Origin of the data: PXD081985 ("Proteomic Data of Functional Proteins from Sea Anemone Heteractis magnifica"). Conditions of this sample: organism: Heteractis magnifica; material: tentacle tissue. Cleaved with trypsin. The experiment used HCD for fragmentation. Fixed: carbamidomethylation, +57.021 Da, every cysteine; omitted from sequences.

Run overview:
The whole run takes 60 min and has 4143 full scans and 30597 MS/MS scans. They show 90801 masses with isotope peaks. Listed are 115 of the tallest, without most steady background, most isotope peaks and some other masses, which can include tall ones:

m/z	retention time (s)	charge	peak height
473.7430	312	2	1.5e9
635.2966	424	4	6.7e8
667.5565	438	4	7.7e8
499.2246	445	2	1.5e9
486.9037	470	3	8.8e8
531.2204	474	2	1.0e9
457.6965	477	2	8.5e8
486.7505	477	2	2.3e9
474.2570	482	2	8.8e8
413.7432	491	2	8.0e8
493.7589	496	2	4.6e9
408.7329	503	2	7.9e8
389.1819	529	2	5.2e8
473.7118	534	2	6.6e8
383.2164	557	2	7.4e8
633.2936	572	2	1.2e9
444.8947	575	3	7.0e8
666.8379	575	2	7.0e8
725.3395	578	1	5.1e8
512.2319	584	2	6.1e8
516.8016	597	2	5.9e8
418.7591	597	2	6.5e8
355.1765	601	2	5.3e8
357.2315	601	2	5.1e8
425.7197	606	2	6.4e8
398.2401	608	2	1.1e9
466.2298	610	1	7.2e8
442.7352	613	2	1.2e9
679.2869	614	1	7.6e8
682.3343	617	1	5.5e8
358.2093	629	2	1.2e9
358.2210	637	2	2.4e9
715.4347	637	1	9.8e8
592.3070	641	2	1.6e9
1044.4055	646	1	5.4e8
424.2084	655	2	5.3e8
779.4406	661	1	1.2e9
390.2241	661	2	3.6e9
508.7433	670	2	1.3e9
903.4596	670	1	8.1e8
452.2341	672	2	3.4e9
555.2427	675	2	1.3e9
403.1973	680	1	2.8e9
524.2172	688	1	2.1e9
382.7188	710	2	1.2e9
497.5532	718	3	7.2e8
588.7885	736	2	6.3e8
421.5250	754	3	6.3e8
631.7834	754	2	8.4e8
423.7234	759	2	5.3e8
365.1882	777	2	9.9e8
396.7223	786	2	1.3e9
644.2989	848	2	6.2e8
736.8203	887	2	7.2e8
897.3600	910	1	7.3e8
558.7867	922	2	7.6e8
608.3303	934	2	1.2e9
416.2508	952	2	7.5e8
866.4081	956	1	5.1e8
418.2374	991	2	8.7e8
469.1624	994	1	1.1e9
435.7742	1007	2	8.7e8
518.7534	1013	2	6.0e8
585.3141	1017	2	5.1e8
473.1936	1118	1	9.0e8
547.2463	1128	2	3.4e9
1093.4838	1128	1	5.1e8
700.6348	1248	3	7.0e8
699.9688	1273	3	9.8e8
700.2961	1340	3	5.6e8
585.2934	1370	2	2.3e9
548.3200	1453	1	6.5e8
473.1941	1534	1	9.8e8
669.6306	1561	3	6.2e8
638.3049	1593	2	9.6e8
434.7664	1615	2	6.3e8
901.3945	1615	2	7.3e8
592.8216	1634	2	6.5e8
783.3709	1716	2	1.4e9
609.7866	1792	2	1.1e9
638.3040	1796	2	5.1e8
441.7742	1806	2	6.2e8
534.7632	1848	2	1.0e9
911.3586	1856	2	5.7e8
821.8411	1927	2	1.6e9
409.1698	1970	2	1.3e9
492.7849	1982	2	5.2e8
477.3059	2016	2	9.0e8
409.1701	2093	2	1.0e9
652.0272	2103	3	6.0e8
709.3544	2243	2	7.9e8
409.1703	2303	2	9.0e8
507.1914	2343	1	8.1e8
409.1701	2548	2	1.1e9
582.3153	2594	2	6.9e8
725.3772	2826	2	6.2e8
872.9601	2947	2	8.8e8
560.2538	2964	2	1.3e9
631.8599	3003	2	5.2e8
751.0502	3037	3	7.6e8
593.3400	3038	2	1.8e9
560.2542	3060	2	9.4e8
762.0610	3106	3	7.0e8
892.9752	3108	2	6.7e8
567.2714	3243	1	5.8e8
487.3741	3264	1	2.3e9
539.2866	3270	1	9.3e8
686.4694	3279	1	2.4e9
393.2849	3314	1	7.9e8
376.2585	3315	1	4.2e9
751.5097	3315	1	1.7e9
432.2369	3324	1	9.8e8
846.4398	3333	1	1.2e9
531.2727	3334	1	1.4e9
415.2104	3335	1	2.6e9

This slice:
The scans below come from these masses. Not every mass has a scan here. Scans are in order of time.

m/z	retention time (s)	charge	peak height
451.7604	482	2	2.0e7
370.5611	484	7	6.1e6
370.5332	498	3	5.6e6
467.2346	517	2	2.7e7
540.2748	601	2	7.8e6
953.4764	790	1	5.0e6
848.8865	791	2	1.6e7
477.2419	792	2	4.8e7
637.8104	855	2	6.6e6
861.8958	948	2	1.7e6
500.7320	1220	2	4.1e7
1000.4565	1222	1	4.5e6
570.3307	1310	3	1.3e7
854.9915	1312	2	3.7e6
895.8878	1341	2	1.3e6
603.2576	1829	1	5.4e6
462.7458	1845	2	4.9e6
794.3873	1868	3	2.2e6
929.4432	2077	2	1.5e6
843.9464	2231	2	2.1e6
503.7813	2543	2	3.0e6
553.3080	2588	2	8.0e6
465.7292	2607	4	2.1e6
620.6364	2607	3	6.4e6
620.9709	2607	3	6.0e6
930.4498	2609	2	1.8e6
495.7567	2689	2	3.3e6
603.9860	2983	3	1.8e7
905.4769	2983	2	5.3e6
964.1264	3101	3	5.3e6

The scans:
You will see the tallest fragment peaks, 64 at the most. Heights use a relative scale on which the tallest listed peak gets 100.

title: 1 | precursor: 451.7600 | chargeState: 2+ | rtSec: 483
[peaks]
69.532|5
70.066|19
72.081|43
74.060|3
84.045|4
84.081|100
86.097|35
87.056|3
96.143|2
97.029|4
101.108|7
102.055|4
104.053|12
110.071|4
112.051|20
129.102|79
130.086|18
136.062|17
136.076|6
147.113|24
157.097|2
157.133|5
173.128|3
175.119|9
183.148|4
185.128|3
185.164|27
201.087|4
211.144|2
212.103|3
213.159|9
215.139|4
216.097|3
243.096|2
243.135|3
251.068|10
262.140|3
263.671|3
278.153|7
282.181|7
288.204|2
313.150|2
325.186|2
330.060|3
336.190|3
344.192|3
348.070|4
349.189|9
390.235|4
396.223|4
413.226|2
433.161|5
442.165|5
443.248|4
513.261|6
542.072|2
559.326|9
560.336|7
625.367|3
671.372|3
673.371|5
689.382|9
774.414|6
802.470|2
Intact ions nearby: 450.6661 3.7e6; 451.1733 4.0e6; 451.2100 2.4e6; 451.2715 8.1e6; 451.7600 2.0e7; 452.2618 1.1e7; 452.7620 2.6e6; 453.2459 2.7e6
Fragment matches:
* 147.113 = y1 +K
* 278.153 = y2 +M
* 349.189 = y3 +A
* 559.326 = y5 +PI
* 673.371 = y6 +N
* 774.414 = y7 +T
* 344.192 = b3 +KTN
* 625.367 = b6 +PIA
* 129.102 = y1-H2O
* 130.086 = y1-NH3
* 101.108 = a1
* 443.248 = precursor-NH3 2+
* 282.181 = internal-PIA
* 313.150 = internal-TNP
* 325.186 = internal-NPI
* 396.223 = internal-NPIA
* 70.066 = imm. P
* 74.060 = imm. T
* 84.081 = imm. K-NH3
* 86.097 = imm. L/I
* 87.056 = imm. N
* 104.053 = imm. M
Assignment: KTNPIAMK
Match confidence: 98%

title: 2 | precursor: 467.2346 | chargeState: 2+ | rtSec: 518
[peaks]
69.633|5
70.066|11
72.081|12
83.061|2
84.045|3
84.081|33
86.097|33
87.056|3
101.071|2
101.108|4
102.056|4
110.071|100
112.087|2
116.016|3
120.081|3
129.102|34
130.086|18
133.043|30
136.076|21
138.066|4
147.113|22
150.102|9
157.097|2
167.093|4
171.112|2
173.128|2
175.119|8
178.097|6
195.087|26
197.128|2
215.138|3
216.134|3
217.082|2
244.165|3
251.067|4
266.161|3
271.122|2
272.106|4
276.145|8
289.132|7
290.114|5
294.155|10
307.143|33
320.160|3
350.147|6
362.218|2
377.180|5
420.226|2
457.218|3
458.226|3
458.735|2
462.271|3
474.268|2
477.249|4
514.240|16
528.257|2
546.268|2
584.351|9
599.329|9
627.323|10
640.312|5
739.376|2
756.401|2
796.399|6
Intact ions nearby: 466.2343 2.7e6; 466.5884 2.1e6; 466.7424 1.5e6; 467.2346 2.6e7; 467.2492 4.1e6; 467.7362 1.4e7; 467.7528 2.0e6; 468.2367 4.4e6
Fragment matches:
* 147.113 = y1 +K
* 307.143 = y2 +C
* 420.226 = y3 +I
* 477.249 = y4 +G
* 640.312 = y5 +Y
* 739.376 = y6 +V
* 796.399 = y7 +G
* 195.087 = b2 +HG
* 294.155 = b3 +V
* 457.218 = b4 +Y
* 514.240 = b5 +G
* 627.323 = b6 +I
* 129.102 = y1-H2O
* 130.086 = y1-NH3
* 289.132 = y2-H2O
* 290.114 = y2-NH3
* 276.145 = b3-H2O
* 167.093 = a2
* 266.161 = a3
* 599.329 = a6
* 458.226 = precursor-H2O 2+
* 157.097 = internal-GV
* 171.112 = internal-GI
* 320.160 = internal-GVY
* 377.180 = internal-GVYG
* 72.081 = imm. V
* 84.081 = imm. K-NH3
* 86.097 = imm. L/I
* 101.108 = imm. K
* 110.071 = imm. H
* 133.043 = imm. C(cam)
* 136.076 = imm. Y
Assignment: HGVYGICK
Match confidence: 99%

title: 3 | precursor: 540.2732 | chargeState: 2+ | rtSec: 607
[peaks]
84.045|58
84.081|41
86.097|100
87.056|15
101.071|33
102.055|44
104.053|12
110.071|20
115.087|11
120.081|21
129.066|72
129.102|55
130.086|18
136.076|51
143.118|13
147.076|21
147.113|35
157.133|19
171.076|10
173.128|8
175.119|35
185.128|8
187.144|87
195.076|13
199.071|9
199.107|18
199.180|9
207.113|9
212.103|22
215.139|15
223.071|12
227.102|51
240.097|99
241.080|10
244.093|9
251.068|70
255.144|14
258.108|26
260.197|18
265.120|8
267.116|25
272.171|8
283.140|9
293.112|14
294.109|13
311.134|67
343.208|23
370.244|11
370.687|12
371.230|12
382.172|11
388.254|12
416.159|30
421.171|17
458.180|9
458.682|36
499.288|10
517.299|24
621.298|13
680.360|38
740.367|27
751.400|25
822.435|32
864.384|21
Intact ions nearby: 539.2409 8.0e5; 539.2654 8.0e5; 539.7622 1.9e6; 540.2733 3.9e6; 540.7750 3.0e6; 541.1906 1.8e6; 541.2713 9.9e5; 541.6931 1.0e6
Fragment matches:
* 147.113 = y1 +K
* 260.197 = y2 +L
* 388.254 = y3 +Q
* 517.299 = y4 +E
* 680.360 = y5 +Y
* 751.400 = y6 +A
* 822.435 = y7 +A
* 258.108 = b2 +EQ
* 129.102 = y1-H2O
* 130.086 = y1-NH3
* 370.244 = y3-H2O
* 371.230 = y3-NH3
* 499.288 = y4-H2O
* 240.097 = b2-H2O
* 241.080 = b2-NH3
* 311.134 = b3-H2O
* 382.172 = b4-H2O
* 102.055 = a1
* 421.171 = internal-YEQ
* 84.045 = imm. E-H2O
* 84.081 = imm. K-NH3
* 86.097 = imm. L/I
* 101.071 = imm. Q
* 136.076 = imm. Y
Assignment: EQAAYEQLK
Match confidence: 99%

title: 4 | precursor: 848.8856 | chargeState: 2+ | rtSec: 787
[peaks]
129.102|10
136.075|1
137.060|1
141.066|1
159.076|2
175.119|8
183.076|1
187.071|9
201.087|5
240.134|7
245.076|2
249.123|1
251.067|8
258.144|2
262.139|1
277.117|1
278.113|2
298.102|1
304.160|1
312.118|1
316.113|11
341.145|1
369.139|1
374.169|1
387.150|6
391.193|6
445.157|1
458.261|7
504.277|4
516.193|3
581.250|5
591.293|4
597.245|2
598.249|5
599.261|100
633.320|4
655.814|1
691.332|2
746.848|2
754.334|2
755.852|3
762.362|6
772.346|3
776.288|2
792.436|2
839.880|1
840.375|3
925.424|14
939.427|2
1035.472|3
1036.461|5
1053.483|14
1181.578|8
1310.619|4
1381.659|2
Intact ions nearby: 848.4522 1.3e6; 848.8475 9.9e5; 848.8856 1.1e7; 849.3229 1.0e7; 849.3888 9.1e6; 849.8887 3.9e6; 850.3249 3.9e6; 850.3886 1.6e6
Fragment matches:
* 175.119 = y1 +R
* 304.160 = y2 +E
* 391.193 = y3 +S
* 504.277 = y4 +I
* 633.320 = y5 +E
* 762.362 = y6 +E
* 925.424 = y7 +Y
* 1053.483 = y8 +Q
* 1181.578 = y9 +K
* 591.293 = y9 2+
* 1310.619 = y10 +E
* 655.814 = y10 2+
* 1381.659 = y11 +A
* 691.332 = y11 2+
* 755.852 = y12 2+ +E
* 187.071 = b2 +AD
* 316.113 = b3 +E
* 387.150 = b4 +A
* 516.193 = b5 +E
* 772.346 = b7 +KQ
* 597.245 = b10 2+ +YEE
* 374.169 = y3-NH3
* 1035.472 = y8-H2O
* 1036.461 = y8-NH3
* 746.848 = y12-H2O 2+
* 298.102 = b3-H2O
* 369.139 = b4-H2O
* 754.334 = b7-H2O
* 159.076 = a2
* 839.880 = precursor-H2O 2+
* 840.375 = precursor-NH3 2+
* 183.076 = internal-EA-H2O
* 201.087 = internal-EA
* 240.134 = internal-EK-H2O
* 245.076 = internal-DE
* 258.144 = internal-EK
* 445.157 = internal-DEAE
* 136.075 = imm. Y
Assignment: ADEAEKQYEEISER
Match confidence: 99%

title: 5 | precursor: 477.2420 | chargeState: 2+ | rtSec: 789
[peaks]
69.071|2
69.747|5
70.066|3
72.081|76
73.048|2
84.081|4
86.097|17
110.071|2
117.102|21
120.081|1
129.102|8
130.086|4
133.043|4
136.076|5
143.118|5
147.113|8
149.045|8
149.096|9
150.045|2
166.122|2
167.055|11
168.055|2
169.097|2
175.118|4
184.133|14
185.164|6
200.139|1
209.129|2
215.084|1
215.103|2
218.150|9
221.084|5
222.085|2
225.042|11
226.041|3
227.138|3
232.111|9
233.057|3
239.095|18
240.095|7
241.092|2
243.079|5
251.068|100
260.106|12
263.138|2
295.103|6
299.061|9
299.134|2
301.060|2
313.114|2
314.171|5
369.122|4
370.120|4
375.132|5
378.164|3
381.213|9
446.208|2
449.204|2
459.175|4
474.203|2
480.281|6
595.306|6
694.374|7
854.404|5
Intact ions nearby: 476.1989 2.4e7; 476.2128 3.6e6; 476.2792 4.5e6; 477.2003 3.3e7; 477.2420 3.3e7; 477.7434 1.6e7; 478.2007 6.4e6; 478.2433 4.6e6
Fragment matches:
* 147.113 = y1 +K
* 218.150 = y2 +A
* 381.213 = y3 +Y
* 480.281 = y4 +V
* 595.306 = y5 +D
* 694.374 = y6 +V
* 854.404 = y7 +C
* 260.106 = b2 +VC
* 474.203 = b4 +VD
* 129.102 = y1-H2O
* 130.086 = y1-NH3
* 200.139 = y2-H2O
* 232.111 = a2
* 446.208 = a4
* 314.171 = internal-VDV
* 375.132 = internal-CVD
* 378.164 = internal-DVY
* 449.204 = internal-DVYA
* 72.081 = imm. V
* 84.081 = imm. K-NH3
* 133.043 = imm. C(cam)
* 136.076 = imm. Y
Assignment: VCVDVYAK
Match confidence: 99%

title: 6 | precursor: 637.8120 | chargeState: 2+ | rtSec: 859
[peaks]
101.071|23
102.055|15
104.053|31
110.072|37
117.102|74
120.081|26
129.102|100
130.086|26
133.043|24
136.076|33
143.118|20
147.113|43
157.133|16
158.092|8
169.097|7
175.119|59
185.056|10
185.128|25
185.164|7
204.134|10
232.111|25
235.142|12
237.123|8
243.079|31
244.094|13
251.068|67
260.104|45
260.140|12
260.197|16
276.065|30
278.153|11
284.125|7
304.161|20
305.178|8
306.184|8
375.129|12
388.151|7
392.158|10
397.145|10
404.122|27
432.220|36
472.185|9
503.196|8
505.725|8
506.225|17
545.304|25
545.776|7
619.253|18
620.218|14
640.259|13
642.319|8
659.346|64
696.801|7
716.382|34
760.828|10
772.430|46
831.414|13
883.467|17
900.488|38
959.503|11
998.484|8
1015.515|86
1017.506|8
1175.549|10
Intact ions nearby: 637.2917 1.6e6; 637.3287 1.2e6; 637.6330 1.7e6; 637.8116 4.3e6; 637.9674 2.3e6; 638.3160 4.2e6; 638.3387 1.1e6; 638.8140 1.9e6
Fragment matches:
* 175.119 = y1 +R
* 304.161 = y2 +E
* 432.220 = y3 +Q
* 545.304 = y4 +I
* 659.346 = y5 +N
* 772.430 = y6 +L
* 900.488 = y7 +Q
* 1015.515 = y8 +D
* 1175.549 = y9 +C
* 260.104 = b2 +VC
* 375.129 = b3 +D
* 503.196 = b4 +Q
* 158.092 = y1-NH3
* 642.319 = y5-NH3
* 883.467 = y7-NH3
* 998.484 = y8-NH3
* 232.111 = a2
* 404.122 = internal-CDQ
* 101.071 = imm. Q
* 102.055 = imm. E
* 133.043 = imm. C(cam)
Assignment: VCDQLNIQER
Match confidence: 99%

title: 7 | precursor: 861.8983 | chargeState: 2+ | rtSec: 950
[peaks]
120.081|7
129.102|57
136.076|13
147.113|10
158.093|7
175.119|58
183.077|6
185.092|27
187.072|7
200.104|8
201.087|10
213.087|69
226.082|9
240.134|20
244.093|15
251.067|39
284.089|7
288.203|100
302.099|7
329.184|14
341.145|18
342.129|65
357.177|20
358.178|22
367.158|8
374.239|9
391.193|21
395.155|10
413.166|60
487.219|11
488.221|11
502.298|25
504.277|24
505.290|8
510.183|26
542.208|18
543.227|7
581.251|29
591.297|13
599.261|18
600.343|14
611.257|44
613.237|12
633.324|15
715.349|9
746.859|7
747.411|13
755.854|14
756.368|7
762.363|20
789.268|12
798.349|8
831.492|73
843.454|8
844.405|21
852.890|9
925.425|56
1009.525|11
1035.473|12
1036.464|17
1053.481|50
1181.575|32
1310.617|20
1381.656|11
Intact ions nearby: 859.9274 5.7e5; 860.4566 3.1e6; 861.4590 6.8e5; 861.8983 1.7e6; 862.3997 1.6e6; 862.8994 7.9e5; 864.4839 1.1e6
Against scan 4, this peptide measures about 26.03 Da heavier. Shared peaks include that scan's y6, y7, y8, y9, y9 2+, y10, y11 and y12 2+. Shifted by that mass: scan 4's b3 to 342.129, b4 to 413.166, b5 to 542.208.
Fragment matches:
* 175.119 = y1 +R
* 391.193 = y3 +SE
* 504.277 = y4 +I
* 633.324 = y5 +E
* 762.363 = y6 +E
* 925.425 = y7 +Y
* 1053.481 = y8 +Q
* 1181.575 = y9 +K
* 591.297 = y9 2+
* 1310.617 = y10 +E
* 1381.656 = y11 +A
* 755.854 = y12 2+ +E
* 213.087 = b2 +(+26.02)-AD
* 342.129 = b3 +E
* 413.166 = b4 +A
* 542.208 = b5 +E
* 158.093 = y1-NH3
* 1035.473 = y8-H2O
* 1036.464 = y8-NH3
* 395.155 = b4-H2O
* 185.092 = a2
* 852.890 = precursor-H2O 2+
* 183.077 = internal-EA-H2O
* 201.087 = internal-EA
* 329.184 = internal-AEK
* 136.076 = imm. Y
Assignment: (+26.02)-ADEAEKQYEEISER
Match confidence: 90%

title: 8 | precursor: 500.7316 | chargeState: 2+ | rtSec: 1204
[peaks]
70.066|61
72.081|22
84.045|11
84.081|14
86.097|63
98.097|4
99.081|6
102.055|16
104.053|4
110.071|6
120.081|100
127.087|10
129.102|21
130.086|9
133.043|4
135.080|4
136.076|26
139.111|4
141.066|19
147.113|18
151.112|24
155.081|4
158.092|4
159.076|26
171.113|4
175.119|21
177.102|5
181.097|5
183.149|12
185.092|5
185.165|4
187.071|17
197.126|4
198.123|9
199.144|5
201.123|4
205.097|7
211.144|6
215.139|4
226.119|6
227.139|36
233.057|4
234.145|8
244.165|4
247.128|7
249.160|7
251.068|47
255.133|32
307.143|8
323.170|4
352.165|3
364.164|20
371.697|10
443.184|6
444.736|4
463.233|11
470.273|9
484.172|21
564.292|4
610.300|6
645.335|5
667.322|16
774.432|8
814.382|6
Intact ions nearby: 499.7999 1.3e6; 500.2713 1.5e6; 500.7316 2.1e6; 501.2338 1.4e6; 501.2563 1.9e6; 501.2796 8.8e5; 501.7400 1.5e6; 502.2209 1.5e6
Fragment matches:
* 147.113 = y1 +K
* 307.143 = y2 +C
* 364.164 = y3 +G
* 463.233 = y4 +V
* 610.300 = y5 +F
* 667.322 = y6 +G
* 187.071 = b2 +GE
* 129.102 = y1-H2O
* 130.086 = y1-NH3
* 159.076 = a2
* 352.165 = internal-FGF
* 72.081 = imm. V
* 84.045 = imm. E-H2O
* 84.081 = imm. K-NH3
* 102.055 = imm. E
* 120.081 = imm. F
* 133.043 = imm. C(cam)
Assignment: GEFGFVGCK
Match confidence: 99%

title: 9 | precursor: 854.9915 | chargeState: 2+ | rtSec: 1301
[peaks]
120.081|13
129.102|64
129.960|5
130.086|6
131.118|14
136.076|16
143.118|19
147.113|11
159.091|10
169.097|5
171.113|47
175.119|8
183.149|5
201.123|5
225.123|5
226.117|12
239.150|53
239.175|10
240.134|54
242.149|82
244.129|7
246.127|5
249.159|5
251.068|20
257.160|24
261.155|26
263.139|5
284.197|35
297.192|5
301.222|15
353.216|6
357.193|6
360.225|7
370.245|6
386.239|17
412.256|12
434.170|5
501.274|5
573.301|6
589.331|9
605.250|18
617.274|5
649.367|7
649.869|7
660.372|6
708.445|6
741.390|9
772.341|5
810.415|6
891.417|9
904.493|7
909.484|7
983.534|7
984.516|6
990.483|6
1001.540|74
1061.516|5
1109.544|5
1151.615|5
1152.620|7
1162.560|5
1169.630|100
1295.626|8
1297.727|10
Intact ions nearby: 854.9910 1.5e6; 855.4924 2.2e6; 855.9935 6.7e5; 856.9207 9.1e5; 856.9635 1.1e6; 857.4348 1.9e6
Fragment matches:
* 147.113 = y1 +K
* 261.155 = y2 +N
* 360.225 = y3 +V
* 589.331 = y6 +GTA
* 660.372 = y7 +A
* 904.493 = y9 +PF
* 1001.540 = y10 +P
* 501.274 = y10 2+
* 1169.630 = y12 +PA
* 1297.727 = y13 +K
* 649.367 = y13 2+
* 171.113 = b2 +AV
* 284.197 = b3 +I
* 412.256 = b4 +Q
* 708.445 = b7 +KPA
* 129.102 = y1-H2O
* 130.086 = y1-NH3
* 244.129 = y2-NH3
* 983.534 = y10-H2O
* 984.516 = y10-NH3
* 1151.615 = y12-H2O
* 143.118 = a2
* 169.097 = internal-PA
* 242.149 = internal-IQ
* 257.160 = internal-QK
* 297.192 = internal-KPA
* 370.245 = internal-IQK
* 120.081 = imm. F
* 649.869 = y13 2+ M+1
* 1152.620 = y12-H2O M+1
Assignment: AVIQKPAPPFAGTAVNK
Match confidence: 99%

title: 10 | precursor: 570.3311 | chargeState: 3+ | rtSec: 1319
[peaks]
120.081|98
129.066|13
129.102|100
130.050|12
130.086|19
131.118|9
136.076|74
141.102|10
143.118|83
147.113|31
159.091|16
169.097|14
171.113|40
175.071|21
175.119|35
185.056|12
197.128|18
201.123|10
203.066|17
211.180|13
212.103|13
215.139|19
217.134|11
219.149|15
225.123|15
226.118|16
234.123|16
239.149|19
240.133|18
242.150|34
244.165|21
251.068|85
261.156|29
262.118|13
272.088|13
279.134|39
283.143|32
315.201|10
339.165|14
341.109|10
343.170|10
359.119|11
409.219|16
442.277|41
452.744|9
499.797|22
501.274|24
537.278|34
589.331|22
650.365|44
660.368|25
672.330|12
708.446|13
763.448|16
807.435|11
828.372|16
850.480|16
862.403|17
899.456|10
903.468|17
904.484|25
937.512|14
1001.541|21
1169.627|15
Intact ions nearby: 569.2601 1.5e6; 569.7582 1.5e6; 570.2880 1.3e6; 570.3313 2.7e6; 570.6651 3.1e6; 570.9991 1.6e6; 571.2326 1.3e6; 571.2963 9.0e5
The same neutral mass as scan 9, at another charge and at about the same time. Recurring here: that scan's y1, y2, y6, y7, y9, y10, y10 2+ and y12.
Fragment matches:
* 147.113 = y1 +K
* 261.156 = y2 +N
* 589.331 = y6
* 660.368 = y7 +A
* 807.435 = y8 +F
* 904.484 = y9 +P
* 452.744 = y9 2+
* 1001.541 = y10 +P
* 501.274 = y10 2+
* 1169.627 = y12 +PA
* 171.113 = b2 +AV
* 708.446 = b7
* 129.102 = y1-H2O
* 130.086 = y1-NH3
* 143.118 = a2
* 120.081 = imm. F
Assignment: AVIQKPAPPFAGTAVNK
Match confidence: 99%

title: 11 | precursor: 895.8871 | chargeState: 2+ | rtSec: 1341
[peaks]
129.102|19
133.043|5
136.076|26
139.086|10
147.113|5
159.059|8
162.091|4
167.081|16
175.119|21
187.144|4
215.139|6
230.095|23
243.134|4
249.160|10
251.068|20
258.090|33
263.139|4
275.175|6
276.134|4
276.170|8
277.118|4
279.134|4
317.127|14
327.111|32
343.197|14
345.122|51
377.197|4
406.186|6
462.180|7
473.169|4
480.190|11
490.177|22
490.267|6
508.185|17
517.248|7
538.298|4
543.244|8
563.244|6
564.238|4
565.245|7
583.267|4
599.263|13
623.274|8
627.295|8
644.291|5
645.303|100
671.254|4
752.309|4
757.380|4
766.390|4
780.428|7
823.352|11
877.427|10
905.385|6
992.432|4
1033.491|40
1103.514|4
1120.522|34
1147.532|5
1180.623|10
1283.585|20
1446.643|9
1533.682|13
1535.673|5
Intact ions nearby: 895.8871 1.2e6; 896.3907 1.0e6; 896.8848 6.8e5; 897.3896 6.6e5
Fragment matches:
* 147.113 = y1 +K
* 623.274 = y4 +CCR
* 752.309 = y5 +E
* 823.352 = y6 +A
* 1033.491 = y8 +PI
* 517.248 = y8 2+
* 1120.522 = y9 +S
* 1283.585 = y10 +Y
* 1446.643 = y11 +Y
* 1533.682 = y12 +S
* 258.090 = b2 +(+26.02)-CA
* 345.122 = b3 +S
* 508.185 = b4 +Y
* 671.254 = b5 +Y
* 129.102 = y1-H2O
* 327.111 = b3-H2O
* 490.177 = b4-H2O
* 159.059 = a1
* 230.095 = a2
* 317.127 = a3
* 480.190 = a4
* 133.043 = imm. C(cam)
* 136.076 = imm. Y
Assignment: (+26.02)-CASYYSPIAECCRK
Match confidence: 90%

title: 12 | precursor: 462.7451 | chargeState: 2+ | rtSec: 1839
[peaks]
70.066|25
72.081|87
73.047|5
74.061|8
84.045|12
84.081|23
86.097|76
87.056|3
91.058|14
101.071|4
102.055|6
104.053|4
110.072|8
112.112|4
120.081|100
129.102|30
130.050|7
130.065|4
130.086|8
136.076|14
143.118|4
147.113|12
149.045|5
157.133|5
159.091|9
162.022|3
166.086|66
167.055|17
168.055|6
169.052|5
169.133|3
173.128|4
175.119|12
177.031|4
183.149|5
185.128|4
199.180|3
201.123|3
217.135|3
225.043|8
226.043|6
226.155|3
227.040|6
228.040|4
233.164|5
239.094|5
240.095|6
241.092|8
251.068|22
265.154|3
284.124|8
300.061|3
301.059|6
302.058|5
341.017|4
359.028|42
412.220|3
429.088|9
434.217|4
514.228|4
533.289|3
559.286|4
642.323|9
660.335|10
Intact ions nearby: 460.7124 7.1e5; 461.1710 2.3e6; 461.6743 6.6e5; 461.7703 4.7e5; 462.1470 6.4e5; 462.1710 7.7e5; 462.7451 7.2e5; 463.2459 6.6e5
Fragment matches:
* 166.086 = y1 +F
* 265.154 = y2 +V
* 226.155 = b2 +KP
* 412.220 = b4 +AD
* 559.286 = b5 +F
* 660.335 = b6 +T
* 642.323 = b6-H2O
* 284.124 = internal-PAD
* 70.066 = imm. P
* 72.081 = imm. V
* 74.061 = imm. T
* 84.081 = imm. K-NH3
* 120.081 = imm. F
Assignment: KPADFTVF
Match confidence: 95%

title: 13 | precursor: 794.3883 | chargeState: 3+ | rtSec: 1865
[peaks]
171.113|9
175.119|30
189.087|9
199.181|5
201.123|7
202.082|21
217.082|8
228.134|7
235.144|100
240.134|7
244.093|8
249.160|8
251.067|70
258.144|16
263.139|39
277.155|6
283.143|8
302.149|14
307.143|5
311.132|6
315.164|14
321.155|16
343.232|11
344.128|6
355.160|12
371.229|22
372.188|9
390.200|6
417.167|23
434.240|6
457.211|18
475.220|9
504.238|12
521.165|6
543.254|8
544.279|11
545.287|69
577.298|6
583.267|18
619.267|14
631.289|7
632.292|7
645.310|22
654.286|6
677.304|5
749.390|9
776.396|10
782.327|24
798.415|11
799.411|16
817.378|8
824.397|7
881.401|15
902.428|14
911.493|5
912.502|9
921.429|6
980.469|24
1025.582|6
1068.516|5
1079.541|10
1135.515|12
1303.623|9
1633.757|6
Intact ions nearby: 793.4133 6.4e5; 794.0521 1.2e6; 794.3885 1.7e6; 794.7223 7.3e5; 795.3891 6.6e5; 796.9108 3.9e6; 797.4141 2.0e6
Fragment matches:
* 390.200 = y3 +NEK
* 504.238 = y4 +N
* 619.267 = y5 +D
* 782.327 = y6 +Y
* 881.401 = y7 +V
* 980.469 = y8 +V
* 1079.541 = y9 +V
* 1303.623 = y11 +SH
* 1633.757 = y14 +TND
* 817.378 = y14 2+
* 902.428 = y16 2+ +GI
* 263.139 = b2 +YV
* 577.298 = b5 +SNL
* 258.144 = y2-H2O
* 372.188 = y3-H2O
* 235.144 = a2
* 315.164 = internal-SNL
Assignment: YVSNLGITNDSHVVVYDNNEK as its M+1 isotope
Match confidence: 99%

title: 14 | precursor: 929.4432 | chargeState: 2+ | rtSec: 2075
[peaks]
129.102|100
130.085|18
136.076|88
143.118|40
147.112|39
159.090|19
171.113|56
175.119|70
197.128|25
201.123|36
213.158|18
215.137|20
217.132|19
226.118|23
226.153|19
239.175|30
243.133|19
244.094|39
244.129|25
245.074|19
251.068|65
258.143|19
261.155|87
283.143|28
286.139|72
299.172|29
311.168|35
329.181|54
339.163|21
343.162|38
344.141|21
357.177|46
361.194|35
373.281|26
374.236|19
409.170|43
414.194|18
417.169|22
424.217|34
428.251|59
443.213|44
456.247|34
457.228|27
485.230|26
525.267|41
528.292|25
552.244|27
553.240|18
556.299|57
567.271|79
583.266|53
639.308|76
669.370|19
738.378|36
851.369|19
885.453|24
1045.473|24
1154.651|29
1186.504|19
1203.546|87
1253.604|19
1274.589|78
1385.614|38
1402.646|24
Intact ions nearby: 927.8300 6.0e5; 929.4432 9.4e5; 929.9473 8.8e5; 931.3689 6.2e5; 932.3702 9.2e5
Fragment matches:
* 147.112 = y1 +K
* 261.155 = y2 +N
* 424.217 = y3 +Y
* 525.267 = y4 +T
* 639.308 = y5 +N
* 738.378 = y6 +V
* 885.453 = y7 +F
* 1045.473 = y8 +C
* 1203.546 = y10 +GT
* 1274.589 = y11 +A
* 1402.646 = y12 +Q
* 171.113 = b2 +VA
* 286.139 = b3 +D
* 343.162 = b4 +G
* 456.247 = b5 +L
* 129.102 = y1-H2O
* 130.085 = y1-NH3
* 244.129 = y2-NH3
* 1186.504 = y10-NH3
* 1385.614 = y12-NH3
* 567.271 = b6-NH3
* 143.118 = a2
* 258.143 = a3
* 428.251 = a5
* 244.094 = internal-ADG
* 299.172 = internal-GLQ
* 357.177 = internal-ADGL
* 136.076 = imm. Y
Assignment: VADGLQAGTCFVNTYNK
Match confidence: 99%

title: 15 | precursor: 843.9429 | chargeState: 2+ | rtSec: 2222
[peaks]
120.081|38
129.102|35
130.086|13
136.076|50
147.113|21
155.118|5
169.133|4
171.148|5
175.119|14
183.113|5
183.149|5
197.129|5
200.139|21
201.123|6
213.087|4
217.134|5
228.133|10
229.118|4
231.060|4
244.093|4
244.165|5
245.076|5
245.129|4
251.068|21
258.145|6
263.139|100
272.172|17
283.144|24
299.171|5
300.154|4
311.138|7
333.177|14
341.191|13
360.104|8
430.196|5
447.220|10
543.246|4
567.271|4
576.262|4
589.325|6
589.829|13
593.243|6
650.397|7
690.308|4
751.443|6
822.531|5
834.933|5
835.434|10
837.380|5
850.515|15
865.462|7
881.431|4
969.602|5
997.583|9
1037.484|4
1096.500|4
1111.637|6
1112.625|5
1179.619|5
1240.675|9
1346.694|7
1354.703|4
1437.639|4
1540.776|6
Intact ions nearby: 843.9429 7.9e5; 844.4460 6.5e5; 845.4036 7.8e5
Fragment matches:
* 147.113 = y1 +K
* 333.177 = y3 +GE
* 447.220 = y4 +N
* 576.262 = y5 +E
* 690.308 = y6 +N
* 837.380 = y7 +F
* 1037.484 = y9 +TV
* 1346.694 = y12 +PVI
* 341.191 = b3 +(+42.01)-AAR
* 650.397 = b6 +PVI
* 751.443 = b7 +T
* 850.515 = b8 +V
* 997.583 = b9 +F
* 1240.675 = b11 +NE
* 1354.703 = b12 +N
* 1540.776 = b14 +GE
* 129.102 = y1-H2O
* 130.086 = y1-NH3
* 258.145 = y2-H2O
* 430.196 = y4-NH3
* 567.271 = y10-NH3 2+
* 834.933 = precursor-H2O 2+
* 835.434 = precursor-NH3 2+
* 120.081 = imm. F
Assignment: (+42.01)-AARPVITVFNENGEK
Match confidence: 99%

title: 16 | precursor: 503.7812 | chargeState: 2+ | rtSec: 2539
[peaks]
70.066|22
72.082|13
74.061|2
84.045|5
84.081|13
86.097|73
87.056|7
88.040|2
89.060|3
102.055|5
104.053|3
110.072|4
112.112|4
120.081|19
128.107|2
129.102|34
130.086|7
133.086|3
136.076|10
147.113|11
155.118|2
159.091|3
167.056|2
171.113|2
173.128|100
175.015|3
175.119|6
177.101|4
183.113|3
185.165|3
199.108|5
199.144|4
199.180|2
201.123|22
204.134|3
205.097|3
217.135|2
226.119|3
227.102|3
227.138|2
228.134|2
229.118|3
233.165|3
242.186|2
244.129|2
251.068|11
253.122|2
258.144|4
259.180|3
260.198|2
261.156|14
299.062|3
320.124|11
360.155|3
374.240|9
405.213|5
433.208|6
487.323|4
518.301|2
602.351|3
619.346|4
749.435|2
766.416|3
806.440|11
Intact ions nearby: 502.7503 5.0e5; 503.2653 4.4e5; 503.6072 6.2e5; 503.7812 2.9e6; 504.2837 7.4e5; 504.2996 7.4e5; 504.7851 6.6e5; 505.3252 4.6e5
Fragment matches:
* 147.113 = y1 +K
* 261.156 = y2 +N
* 374.240 = y3 +L
* 487.323 = y4 +I
* 602.351 = y5 +D
* 806.440 = y7 +GF
* 201.123 = b2 +SL
* 258.144 = b3 +G
* 405.213 = b4 +F
* 129.102 = y1-H2O
* 130.086 = y1-NH3
* 244.129 = y2-NH3
* 183.113 = b2-H2O
* 173.128 = a2
* 171.113 = internal-LG
* 177.101 = internal-GF-CO
* 205.097 = internal-GF
* 228.134 = internal-LN
* 229.118 = internal-DI
* 320.124 = internal-GFD
* 433.208 = internal-LGFD
* 84.081 = imm. K-NH3
* 86.097 = imm. L/I
* 87.056 = imm. N
* 88.040 = imm. D
* 120.081 = imm. F
Assignment: SLGFDILNK
Match confidence: 99%

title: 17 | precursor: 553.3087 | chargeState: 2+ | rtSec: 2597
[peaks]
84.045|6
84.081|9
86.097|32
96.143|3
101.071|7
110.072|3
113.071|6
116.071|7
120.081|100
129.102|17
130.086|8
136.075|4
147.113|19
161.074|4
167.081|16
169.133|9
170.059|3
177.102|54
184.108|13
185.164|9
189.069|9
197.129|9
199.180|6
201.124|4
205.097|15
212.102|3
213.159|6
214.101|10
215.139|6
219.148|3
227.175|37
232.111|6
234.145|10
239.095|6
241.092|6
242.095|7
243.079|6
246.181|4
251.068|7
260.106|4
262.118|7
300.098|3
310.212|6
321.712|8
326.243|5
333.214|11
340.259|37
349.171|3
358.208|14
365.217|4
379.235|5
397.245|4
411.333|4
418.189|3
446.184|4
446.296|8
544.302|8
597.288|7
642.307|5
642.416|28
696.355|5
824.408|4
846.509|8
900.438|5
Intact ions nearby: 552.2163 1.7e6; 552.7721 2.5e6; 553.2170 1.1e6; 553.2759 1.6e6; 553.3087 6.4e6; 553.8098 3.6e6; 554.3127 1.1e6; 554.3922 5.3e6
Fragment matches:
* 147.113 = y1 +K
* 246.181 = y2 +V
* 333.214 = y3 +S
* 446.296 = y4 +L
* 642.416 = y6 +PV
* 321.712 = y6 2+
* 846.509 = y8 +GF
* 260.106 = b2 +QM
* 129.102 = y1-H2O
* 130.086 = y1-NH3
* 242.095 = b2-H2O
* 243.079 = b2-NH3
* 300.098 = b3-NH3
* 446.184 = b4-H2O
* 642.307 = b6-H2O
* 101.071 = a1
* 232.111 = a2
* 544.302 = precursor-H2O 2+
* 161.074 = internal-MG-CO
* 169.133 = internal-PV-CO
* 177.102 = internal-GF-CO
* 185.164 = internal-VL-CO
* 189.069 = internal-MG
* 197.129 = internal-PV
* 201.124 = internal-LS
* 205.097 = internal-GF
* 213.159 = internal-VL
* 310.212 = internal-PVL
* 397.245 = internal-PVLS
* 84.045 = imm. Q-NH3
* 84.081 = imm. K-NH3
* 86.097 = imm. L/I
* 120.081 = imm. F
Assignment: QMGFPVLSVK
Match confidence: 99%

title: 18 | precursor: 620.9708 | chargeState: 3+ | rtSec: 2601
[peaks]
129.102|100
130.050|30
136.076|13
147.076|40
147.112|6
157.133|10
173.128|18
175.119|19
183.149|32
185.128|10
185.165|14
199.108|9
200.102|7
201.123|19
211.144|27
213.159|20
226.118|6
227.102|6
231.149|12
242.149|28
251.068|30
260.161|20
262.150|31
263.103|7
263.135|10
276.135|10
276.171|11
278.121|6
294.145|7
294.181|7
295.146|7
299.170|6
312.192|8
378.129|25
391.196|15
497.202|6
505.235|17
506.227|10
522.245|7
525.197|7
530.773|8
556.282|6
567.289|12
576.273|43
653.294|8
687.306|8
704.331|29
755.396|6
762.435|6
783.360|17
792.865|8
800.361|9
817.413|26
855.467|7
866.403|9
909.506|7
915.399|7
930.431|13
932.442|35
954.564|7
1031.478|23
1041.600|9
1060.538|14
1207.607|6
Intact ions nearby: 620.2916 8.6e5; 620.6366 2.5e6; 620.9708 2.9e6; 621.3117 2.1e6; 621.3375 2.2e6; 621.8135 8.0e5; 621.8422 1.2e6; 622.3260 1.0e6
Fragment matches:
* 175.119 = y1 +R
* 262.150 = y2 +S
* 505.235 = y4 +NE
* 576.273 = y5 +A
* 704.331 = y6 +Q
* 817.413 = y7 +L
* 932.442 = y8 +D
* 1060.538 = y9 +K
* 530.773 = y9 2+
* 1207.607 = y10 +F
* 792.865 = y13 2+ +DDF
* 866.403 = y14 2+ +F
* 276.171 = b2 +KF
* 391.196 = b3 +D
* 506.227 = b4 +D
* 653.294 = b5 +F
* 800.361 = b6 +F
* 522.245 = b8 2+ +KD
* 687.306 = y6-NH3
* 378.129 = internal-FDD
* 525.197 = internal-FDDF
Assignment: KFDDFFKDLQANESR as its M+1 isotope
Match confidence: 99%

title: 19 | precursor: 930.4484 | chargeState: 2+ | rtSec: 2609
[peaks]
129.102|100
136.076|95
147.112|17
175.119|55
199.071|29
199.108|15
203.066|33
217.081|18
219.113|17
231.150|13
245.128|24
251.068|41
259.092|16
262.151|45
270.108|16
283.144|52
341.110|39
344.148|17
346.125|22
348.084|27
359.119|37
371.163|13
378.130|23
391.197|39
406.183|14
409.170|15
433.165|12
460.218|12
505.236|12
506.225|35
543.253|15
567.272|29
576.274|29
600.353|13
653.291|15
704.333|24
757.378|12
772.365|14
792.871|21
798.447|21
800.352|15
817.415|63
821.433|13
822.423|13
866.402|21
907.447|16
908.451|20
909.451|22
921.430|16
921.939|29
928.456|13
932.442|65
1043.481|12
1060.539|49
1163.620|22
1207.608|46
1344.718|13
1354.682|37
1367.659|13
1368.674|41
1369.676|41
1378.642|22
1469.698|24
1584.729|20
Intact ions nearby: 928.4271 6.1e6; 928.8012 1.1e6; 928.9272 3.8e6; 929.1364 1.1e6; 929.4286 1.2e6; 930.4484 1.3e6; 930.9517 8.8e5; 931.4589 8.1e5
Fragment matches:
* 175.119 = y1 +R
* 262.151 = y2 +S
* 505.236 = y4 +NE
* 576.274 = y5 +A
* 704.333 = y6 +Q
* 817.415 = y7 +L
* 932.442 = y8 +D
* 1060.539 = y9 +K
* 1207.608 = y10 +F
* 1354.682 = y11 +F
* 1584.729 = y13 +DD
* 792.871 = y13 2+
* 866.402 = y14 2+ +F
* 391.197 = b3 +KFD
* 506.225 = b4 +D
* 653.291 = b5 +F
* 928.456 = b7 +FK
* 1043.481 = b8 +D
* 1469.698 = b12
* 245.128 = y2-NH3
* 921.939 = precursor-NH3 2+
* 199.071 = internal-ES-H2O
* 217.081 = internal-ES
* 378.130 = internal-FDD
Assignment: KFDDFFKDLQANESR
Match confidence: 99%

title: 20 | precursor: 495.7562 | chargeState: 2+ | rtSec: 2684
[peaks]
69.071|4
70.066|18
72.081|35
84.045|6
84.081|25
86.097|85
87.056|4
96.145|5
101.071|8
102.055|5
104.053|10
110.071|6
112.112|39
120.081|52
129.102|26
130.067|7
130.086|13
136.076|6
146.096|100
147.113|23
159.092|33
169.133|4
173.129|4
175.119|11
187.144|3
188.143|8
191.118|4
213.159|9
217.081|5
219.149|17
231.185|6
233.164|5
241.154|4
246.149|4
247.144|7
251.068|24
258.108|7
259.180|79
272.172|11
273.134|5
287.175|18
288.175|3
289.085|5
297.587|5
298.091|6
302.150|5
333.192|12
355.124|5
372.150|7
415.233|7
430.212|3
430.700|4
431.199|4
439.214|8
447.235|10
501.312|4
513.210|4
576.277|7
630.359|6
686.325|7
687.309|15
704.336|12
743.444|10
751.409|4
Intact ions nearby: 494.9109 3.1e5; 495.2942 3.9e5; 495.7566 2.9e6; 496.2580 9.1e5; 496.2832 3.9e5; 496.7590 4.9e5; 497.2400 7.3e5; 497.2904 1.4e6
Fragment matches:
* 147.113 = y1 +K
* 333.192 = y2 +W
* 447.235 = y3 +N
* 576.277 = y4 +E
* 704.336 = y5 +Q
* 287.175 = b2 +(+26.02)-IF
* 415.233 = b3 +Q
* 129.102 = y1-H2O
* 130.086 = y1-NH3
* 430.212 = y3-NH3
* 686.325 = y5-H2O
* 687.309 = y5-NH3
* 112.112 = a1
* 259.180 = a2
* 258.108 = internal-QE
* 372.150 = internal-QEN
* 84.045 = imm. E-H2O
* 84.081 = imm. K-NH3
* 86.097 = imm. L/I
* 87.056 = imm. N
* 101.071 = imm. Q
* 102.055 = imm. E
* 120.081 = imm. F
* 159.092 = imm. W
Assignment: (+26.02)-IFQENWK
Match confidence: 80%

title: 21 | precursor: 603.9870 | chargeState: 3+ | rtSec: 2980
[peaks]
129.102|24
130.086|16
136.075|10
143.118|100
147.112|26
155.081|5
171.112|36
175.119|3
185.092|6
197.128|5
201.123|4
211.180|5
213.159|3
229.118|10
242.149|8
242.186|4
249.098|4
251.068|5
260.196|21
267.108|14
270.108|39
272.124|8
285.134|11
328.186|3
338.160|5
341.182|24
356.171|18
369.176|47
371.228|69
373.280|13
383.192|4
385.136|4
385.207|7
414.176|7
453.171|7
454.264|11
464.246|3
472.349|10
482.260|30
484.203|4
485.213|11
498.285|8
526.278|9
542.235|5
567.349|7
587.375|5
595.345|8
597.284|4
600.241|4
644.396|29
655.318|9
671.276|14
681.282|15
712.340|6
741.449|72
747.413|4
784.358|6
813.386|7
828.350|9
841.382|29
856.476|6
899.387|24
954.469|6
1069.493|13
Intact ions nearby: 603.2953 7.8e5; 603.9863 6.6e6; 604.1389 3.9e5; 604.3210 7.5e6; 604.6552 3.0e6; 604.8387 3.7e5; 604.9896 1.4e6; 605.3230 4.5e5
Fragment matches:
* 147.112 = y1 +K
* 260.196 = y2 +L
* 373.280 = y3 +I
* 472.349 = y4 +V
* 587.375 = y5 +D
* 644.396 = y6 +G
* 741.449 = y7 +P
* 371.228 = y7 2+
* 856.476 = y8 +D
* 171.112 = b2 +GL
* 242.149 = b3 +A
* 526.278 = b5 +FH
* 655.318 = b6 +E
* 712.340 = b7 +G
* 841.382 = b8 +E
* 954.469 = b9 +L
* 1069.493 = b10 +D
* 129.102 = y1-H2O
* 130.086 = y1-NH3
* 242.186 = y2-H2O
* 143.118 = a2
* 498.285 = a5
* 813.386 = a8
* 155.081 = internal-PG
* 201.123 = internal-LD-CO
* 213.159 = internal-VI
* 229.118 = internal-LD
* 249.098 = internal-HE-H2O
* 267.108 = internal-HE
* 270.108 = internal-DPG
* 272.124 = internal-GDV
* 285.134 = internal-FH
* 328.186 = internal-DVI
* 356.171 = internal-AFH
* 369.176 = internal-PGDV
* 383.192 = internal-LDPG
* 385.136 = internal-DPGD
* 385.207 = internal-GDVI
* 414.176 = internal-FHE
* 453.171 = internal-HEGE
* 482.260 = internal-PGDVI
* 485.213 = internal-AFHE
* 595.345 = internal-PGDVIL
Assignment: GLAFHEGELDPGDVILK
Match confidence: 99%

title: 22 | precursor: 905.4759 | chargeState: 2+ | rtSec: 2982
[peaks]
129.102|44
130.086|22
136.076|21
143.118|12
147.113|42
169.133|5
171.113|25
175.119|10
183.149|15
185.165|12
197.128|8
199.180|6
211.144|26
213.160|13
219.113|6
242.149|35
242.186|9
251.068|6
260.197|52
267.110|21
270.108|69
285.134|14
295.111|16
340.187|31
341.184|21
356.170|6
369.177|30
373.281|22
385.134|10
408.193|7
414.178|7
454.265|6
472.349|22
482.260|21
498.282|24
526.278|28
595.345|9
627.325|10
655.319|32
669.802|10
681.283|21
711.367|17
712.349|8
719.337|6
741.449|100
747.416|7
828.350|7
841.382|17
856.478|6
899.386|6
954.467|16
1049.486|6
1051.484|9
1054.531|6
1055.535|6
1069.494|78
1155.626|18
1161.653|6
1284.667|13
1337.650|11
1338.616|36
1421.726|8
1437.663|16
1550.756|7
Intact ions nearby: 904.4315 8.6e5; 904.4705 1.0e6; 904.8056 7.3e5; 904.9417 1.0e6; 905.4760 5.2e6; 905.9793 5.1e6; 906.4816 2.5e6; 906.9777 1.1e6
Same neutral mass as scan 21, in a different charge state and at about the same time. The peaks in common include that scan's b9, b10, y1, y2, y3, y4, y7 and y8.
Fragment matches:
* 147.113 = y1 +K
* 260.197 = y2 +L
* 373.281 = y3 +I
* 472.349 = y4 +V
* 741.449 = y7 +PGD
* 856.478 = y8 +D
* 1155.626 = y11 +GEL
* 1284.667 = y12 +E
* 1421.726 = y13 +H
* 711.367 = y13 2+
* 171.113 = b2 +GL
* 242.149 = b3 +A
* 526.278 = b5 +FH
* 655.319 = b6 +E
* 841.382 = b8 +GE
* 954.467 = b9 +L
* 1069.494 = b10 +D
* 669.802 = b13 2+ +PGD
* 1437.663 = b14 +V
* 719.337 = b14 2+
* 1550.756 = b15 +I
* 129.102 = y1-H2O
* 130.086 = y1-NH3
* 242.186 = y2-H2O
* 1051.484 = b10-H2O
* 143.118 = a2
* 498.282 = a5
* 627.325 = a6
* 185.165 = internal-VI-CO
* 213.160 = internal-VI
* 219.113 = internal-AF
* 267.110 = internal-HE
* 270.108 = internal-DPG
* 285.134 = internal-FH
* 356.170 = internal-AFH
* 369.177 = internal-PGDV
* 385.134 = internal-DPGD
* 414.178 = internal-FHE
* 482.260 = internal-PGDVI
* 595.345 = internal-PGDVIL
Assignment: GLAFHEGELDPGDVILK
Match confidence: 99%

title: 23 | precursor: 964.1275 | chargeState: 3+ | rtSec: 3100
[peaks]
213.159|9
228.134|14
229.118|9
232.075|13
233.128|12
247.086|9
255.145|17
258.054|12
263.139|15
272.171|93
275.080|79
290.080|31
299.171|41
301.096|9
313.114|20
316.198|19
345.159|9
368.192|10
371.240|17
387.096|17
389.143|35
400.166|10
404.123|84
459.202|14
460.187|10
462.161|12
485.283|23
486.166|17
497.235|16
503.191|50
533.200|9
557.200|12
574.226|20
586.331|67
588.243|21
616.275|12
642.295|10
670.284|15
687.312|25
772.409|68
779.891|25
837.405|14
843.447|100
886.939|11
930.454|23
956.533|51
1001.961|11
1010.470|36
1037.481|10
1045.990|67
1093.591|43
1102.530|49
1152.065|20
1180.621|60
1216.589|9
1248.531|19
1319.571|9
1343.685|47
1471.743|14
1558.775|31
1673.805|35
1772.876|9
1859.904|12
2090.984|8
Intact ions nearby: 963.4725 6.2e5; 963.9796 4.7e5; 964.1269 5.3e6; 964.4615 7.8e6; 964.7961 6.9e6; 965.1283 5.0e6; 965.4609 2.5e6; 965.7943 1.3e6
Fragment matches:
* 272.171 = y2 +PR
* 371.240 = y3 +V
* 485.283 = y4 +N
* 586.331 = y5 +T
* 772.409 = y6 +W
* 843.447 = y7 +A
* 956.533 = y8 +L
* 1093.591 = y9 +H
* 1180.621 = y10 +S
* 1343.685 = y11 +Y
* 1471.743 = y12 +Q
* 1558.775 = y13 +S
* 779.891 = y13 2+
* 1673.805 = y14 +D
* 837.405 = y14 2+
* 1772.876 = y15 +V
* 886.939 = y15 2+
* 1859.904 = y16 +S
* 930.454 = y16 2+
* 1010.470 = y17 2+ +C
* 2090.984 = y18 +A
* 1045.990 = y18 2+
* 1102.530 = y19 2+ +I
* 1152.065 = y20 2+ +V
* 1216.589 = y21 2+ +E
* 299.171 = b3 +AIN
* 459.202 = b4 +C
* 588.243 = b5 +E
* 687.312 = b6 +V
* 255.145 = y2-NH3
* 1001.961 = y17-NH3 2+
* 1037.481 = y18-NH3 2+
* 670.284 = b6-NH3
* 213.159 = internal-VI
* 228.134 = internal-IN
* 229.118 = internal-EV
* 232.075 = internal-AC
* 247.086 = internal-NC-CO
* 275.080 = internal-NC
* 290.080 = internal-CE
* 345.159 = internal-IAC
* 404.123 = internal-NCE
* 503.191 = internal-NCEV
Assignment: AINCEVIACSVDSQYSHLAWTNVPR
Match confidence: 99%

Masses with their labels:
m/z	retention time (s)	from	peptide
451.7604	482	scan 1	KTNPIAMK
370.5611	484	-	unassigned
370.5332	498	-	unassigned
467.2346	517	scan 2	HGVYGICK
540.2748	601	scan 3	EQAAYEQLK
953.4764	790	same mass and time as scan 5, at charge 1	VCVDVYAK
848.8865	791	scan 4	ADEAEKQYEEISER
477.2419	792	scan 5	VCVDVYAK
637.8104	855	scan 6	VCDQLNIQER
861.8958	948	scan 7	(+26.02)-ADEAEKQYEEISER
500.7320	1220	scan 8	GEFGFVGCK
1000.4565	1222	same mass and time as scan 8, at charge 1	GEFGFVGCK
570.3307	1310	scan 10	AVIQKPAPPFAGTAVNK
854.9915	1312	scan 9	AVIQKPAPPFAGTAVNK
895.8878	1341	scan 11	(+26.02)-CASYYSPIAECCRK
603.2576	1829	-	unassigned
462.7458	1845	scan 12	KPADFTVF
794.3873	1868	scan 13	YVSNLGITNDSHVVVYDNNEK as its M+1 isotope
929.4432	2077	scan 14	VADGLQAGTCFVNTYNK
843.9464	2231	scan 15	(+42.01)-AARPVITVFNENGEK
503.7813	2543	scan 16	SLGFDILNK
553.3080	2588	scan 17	QMGFPVLSVK
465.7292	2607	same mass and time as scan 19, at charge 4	KFDDFFKDLQANESR
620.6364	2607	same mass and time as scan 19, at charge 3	KFDDFFKDLQANESR
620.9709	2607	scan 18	KFDDFFKDLQANESR as its M+1 isotope
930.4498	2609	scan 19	KFDDFFKDLQANESR
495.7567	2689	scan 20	(+26.02)-IFQENWK (uncertain)
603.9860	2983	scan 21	GLAFHEGELDPGDVILK
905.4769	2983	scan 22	GLAFHEGELDPGDVILK
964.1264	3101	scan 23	AINCEVIACSVDSQYSHLAWTNVPR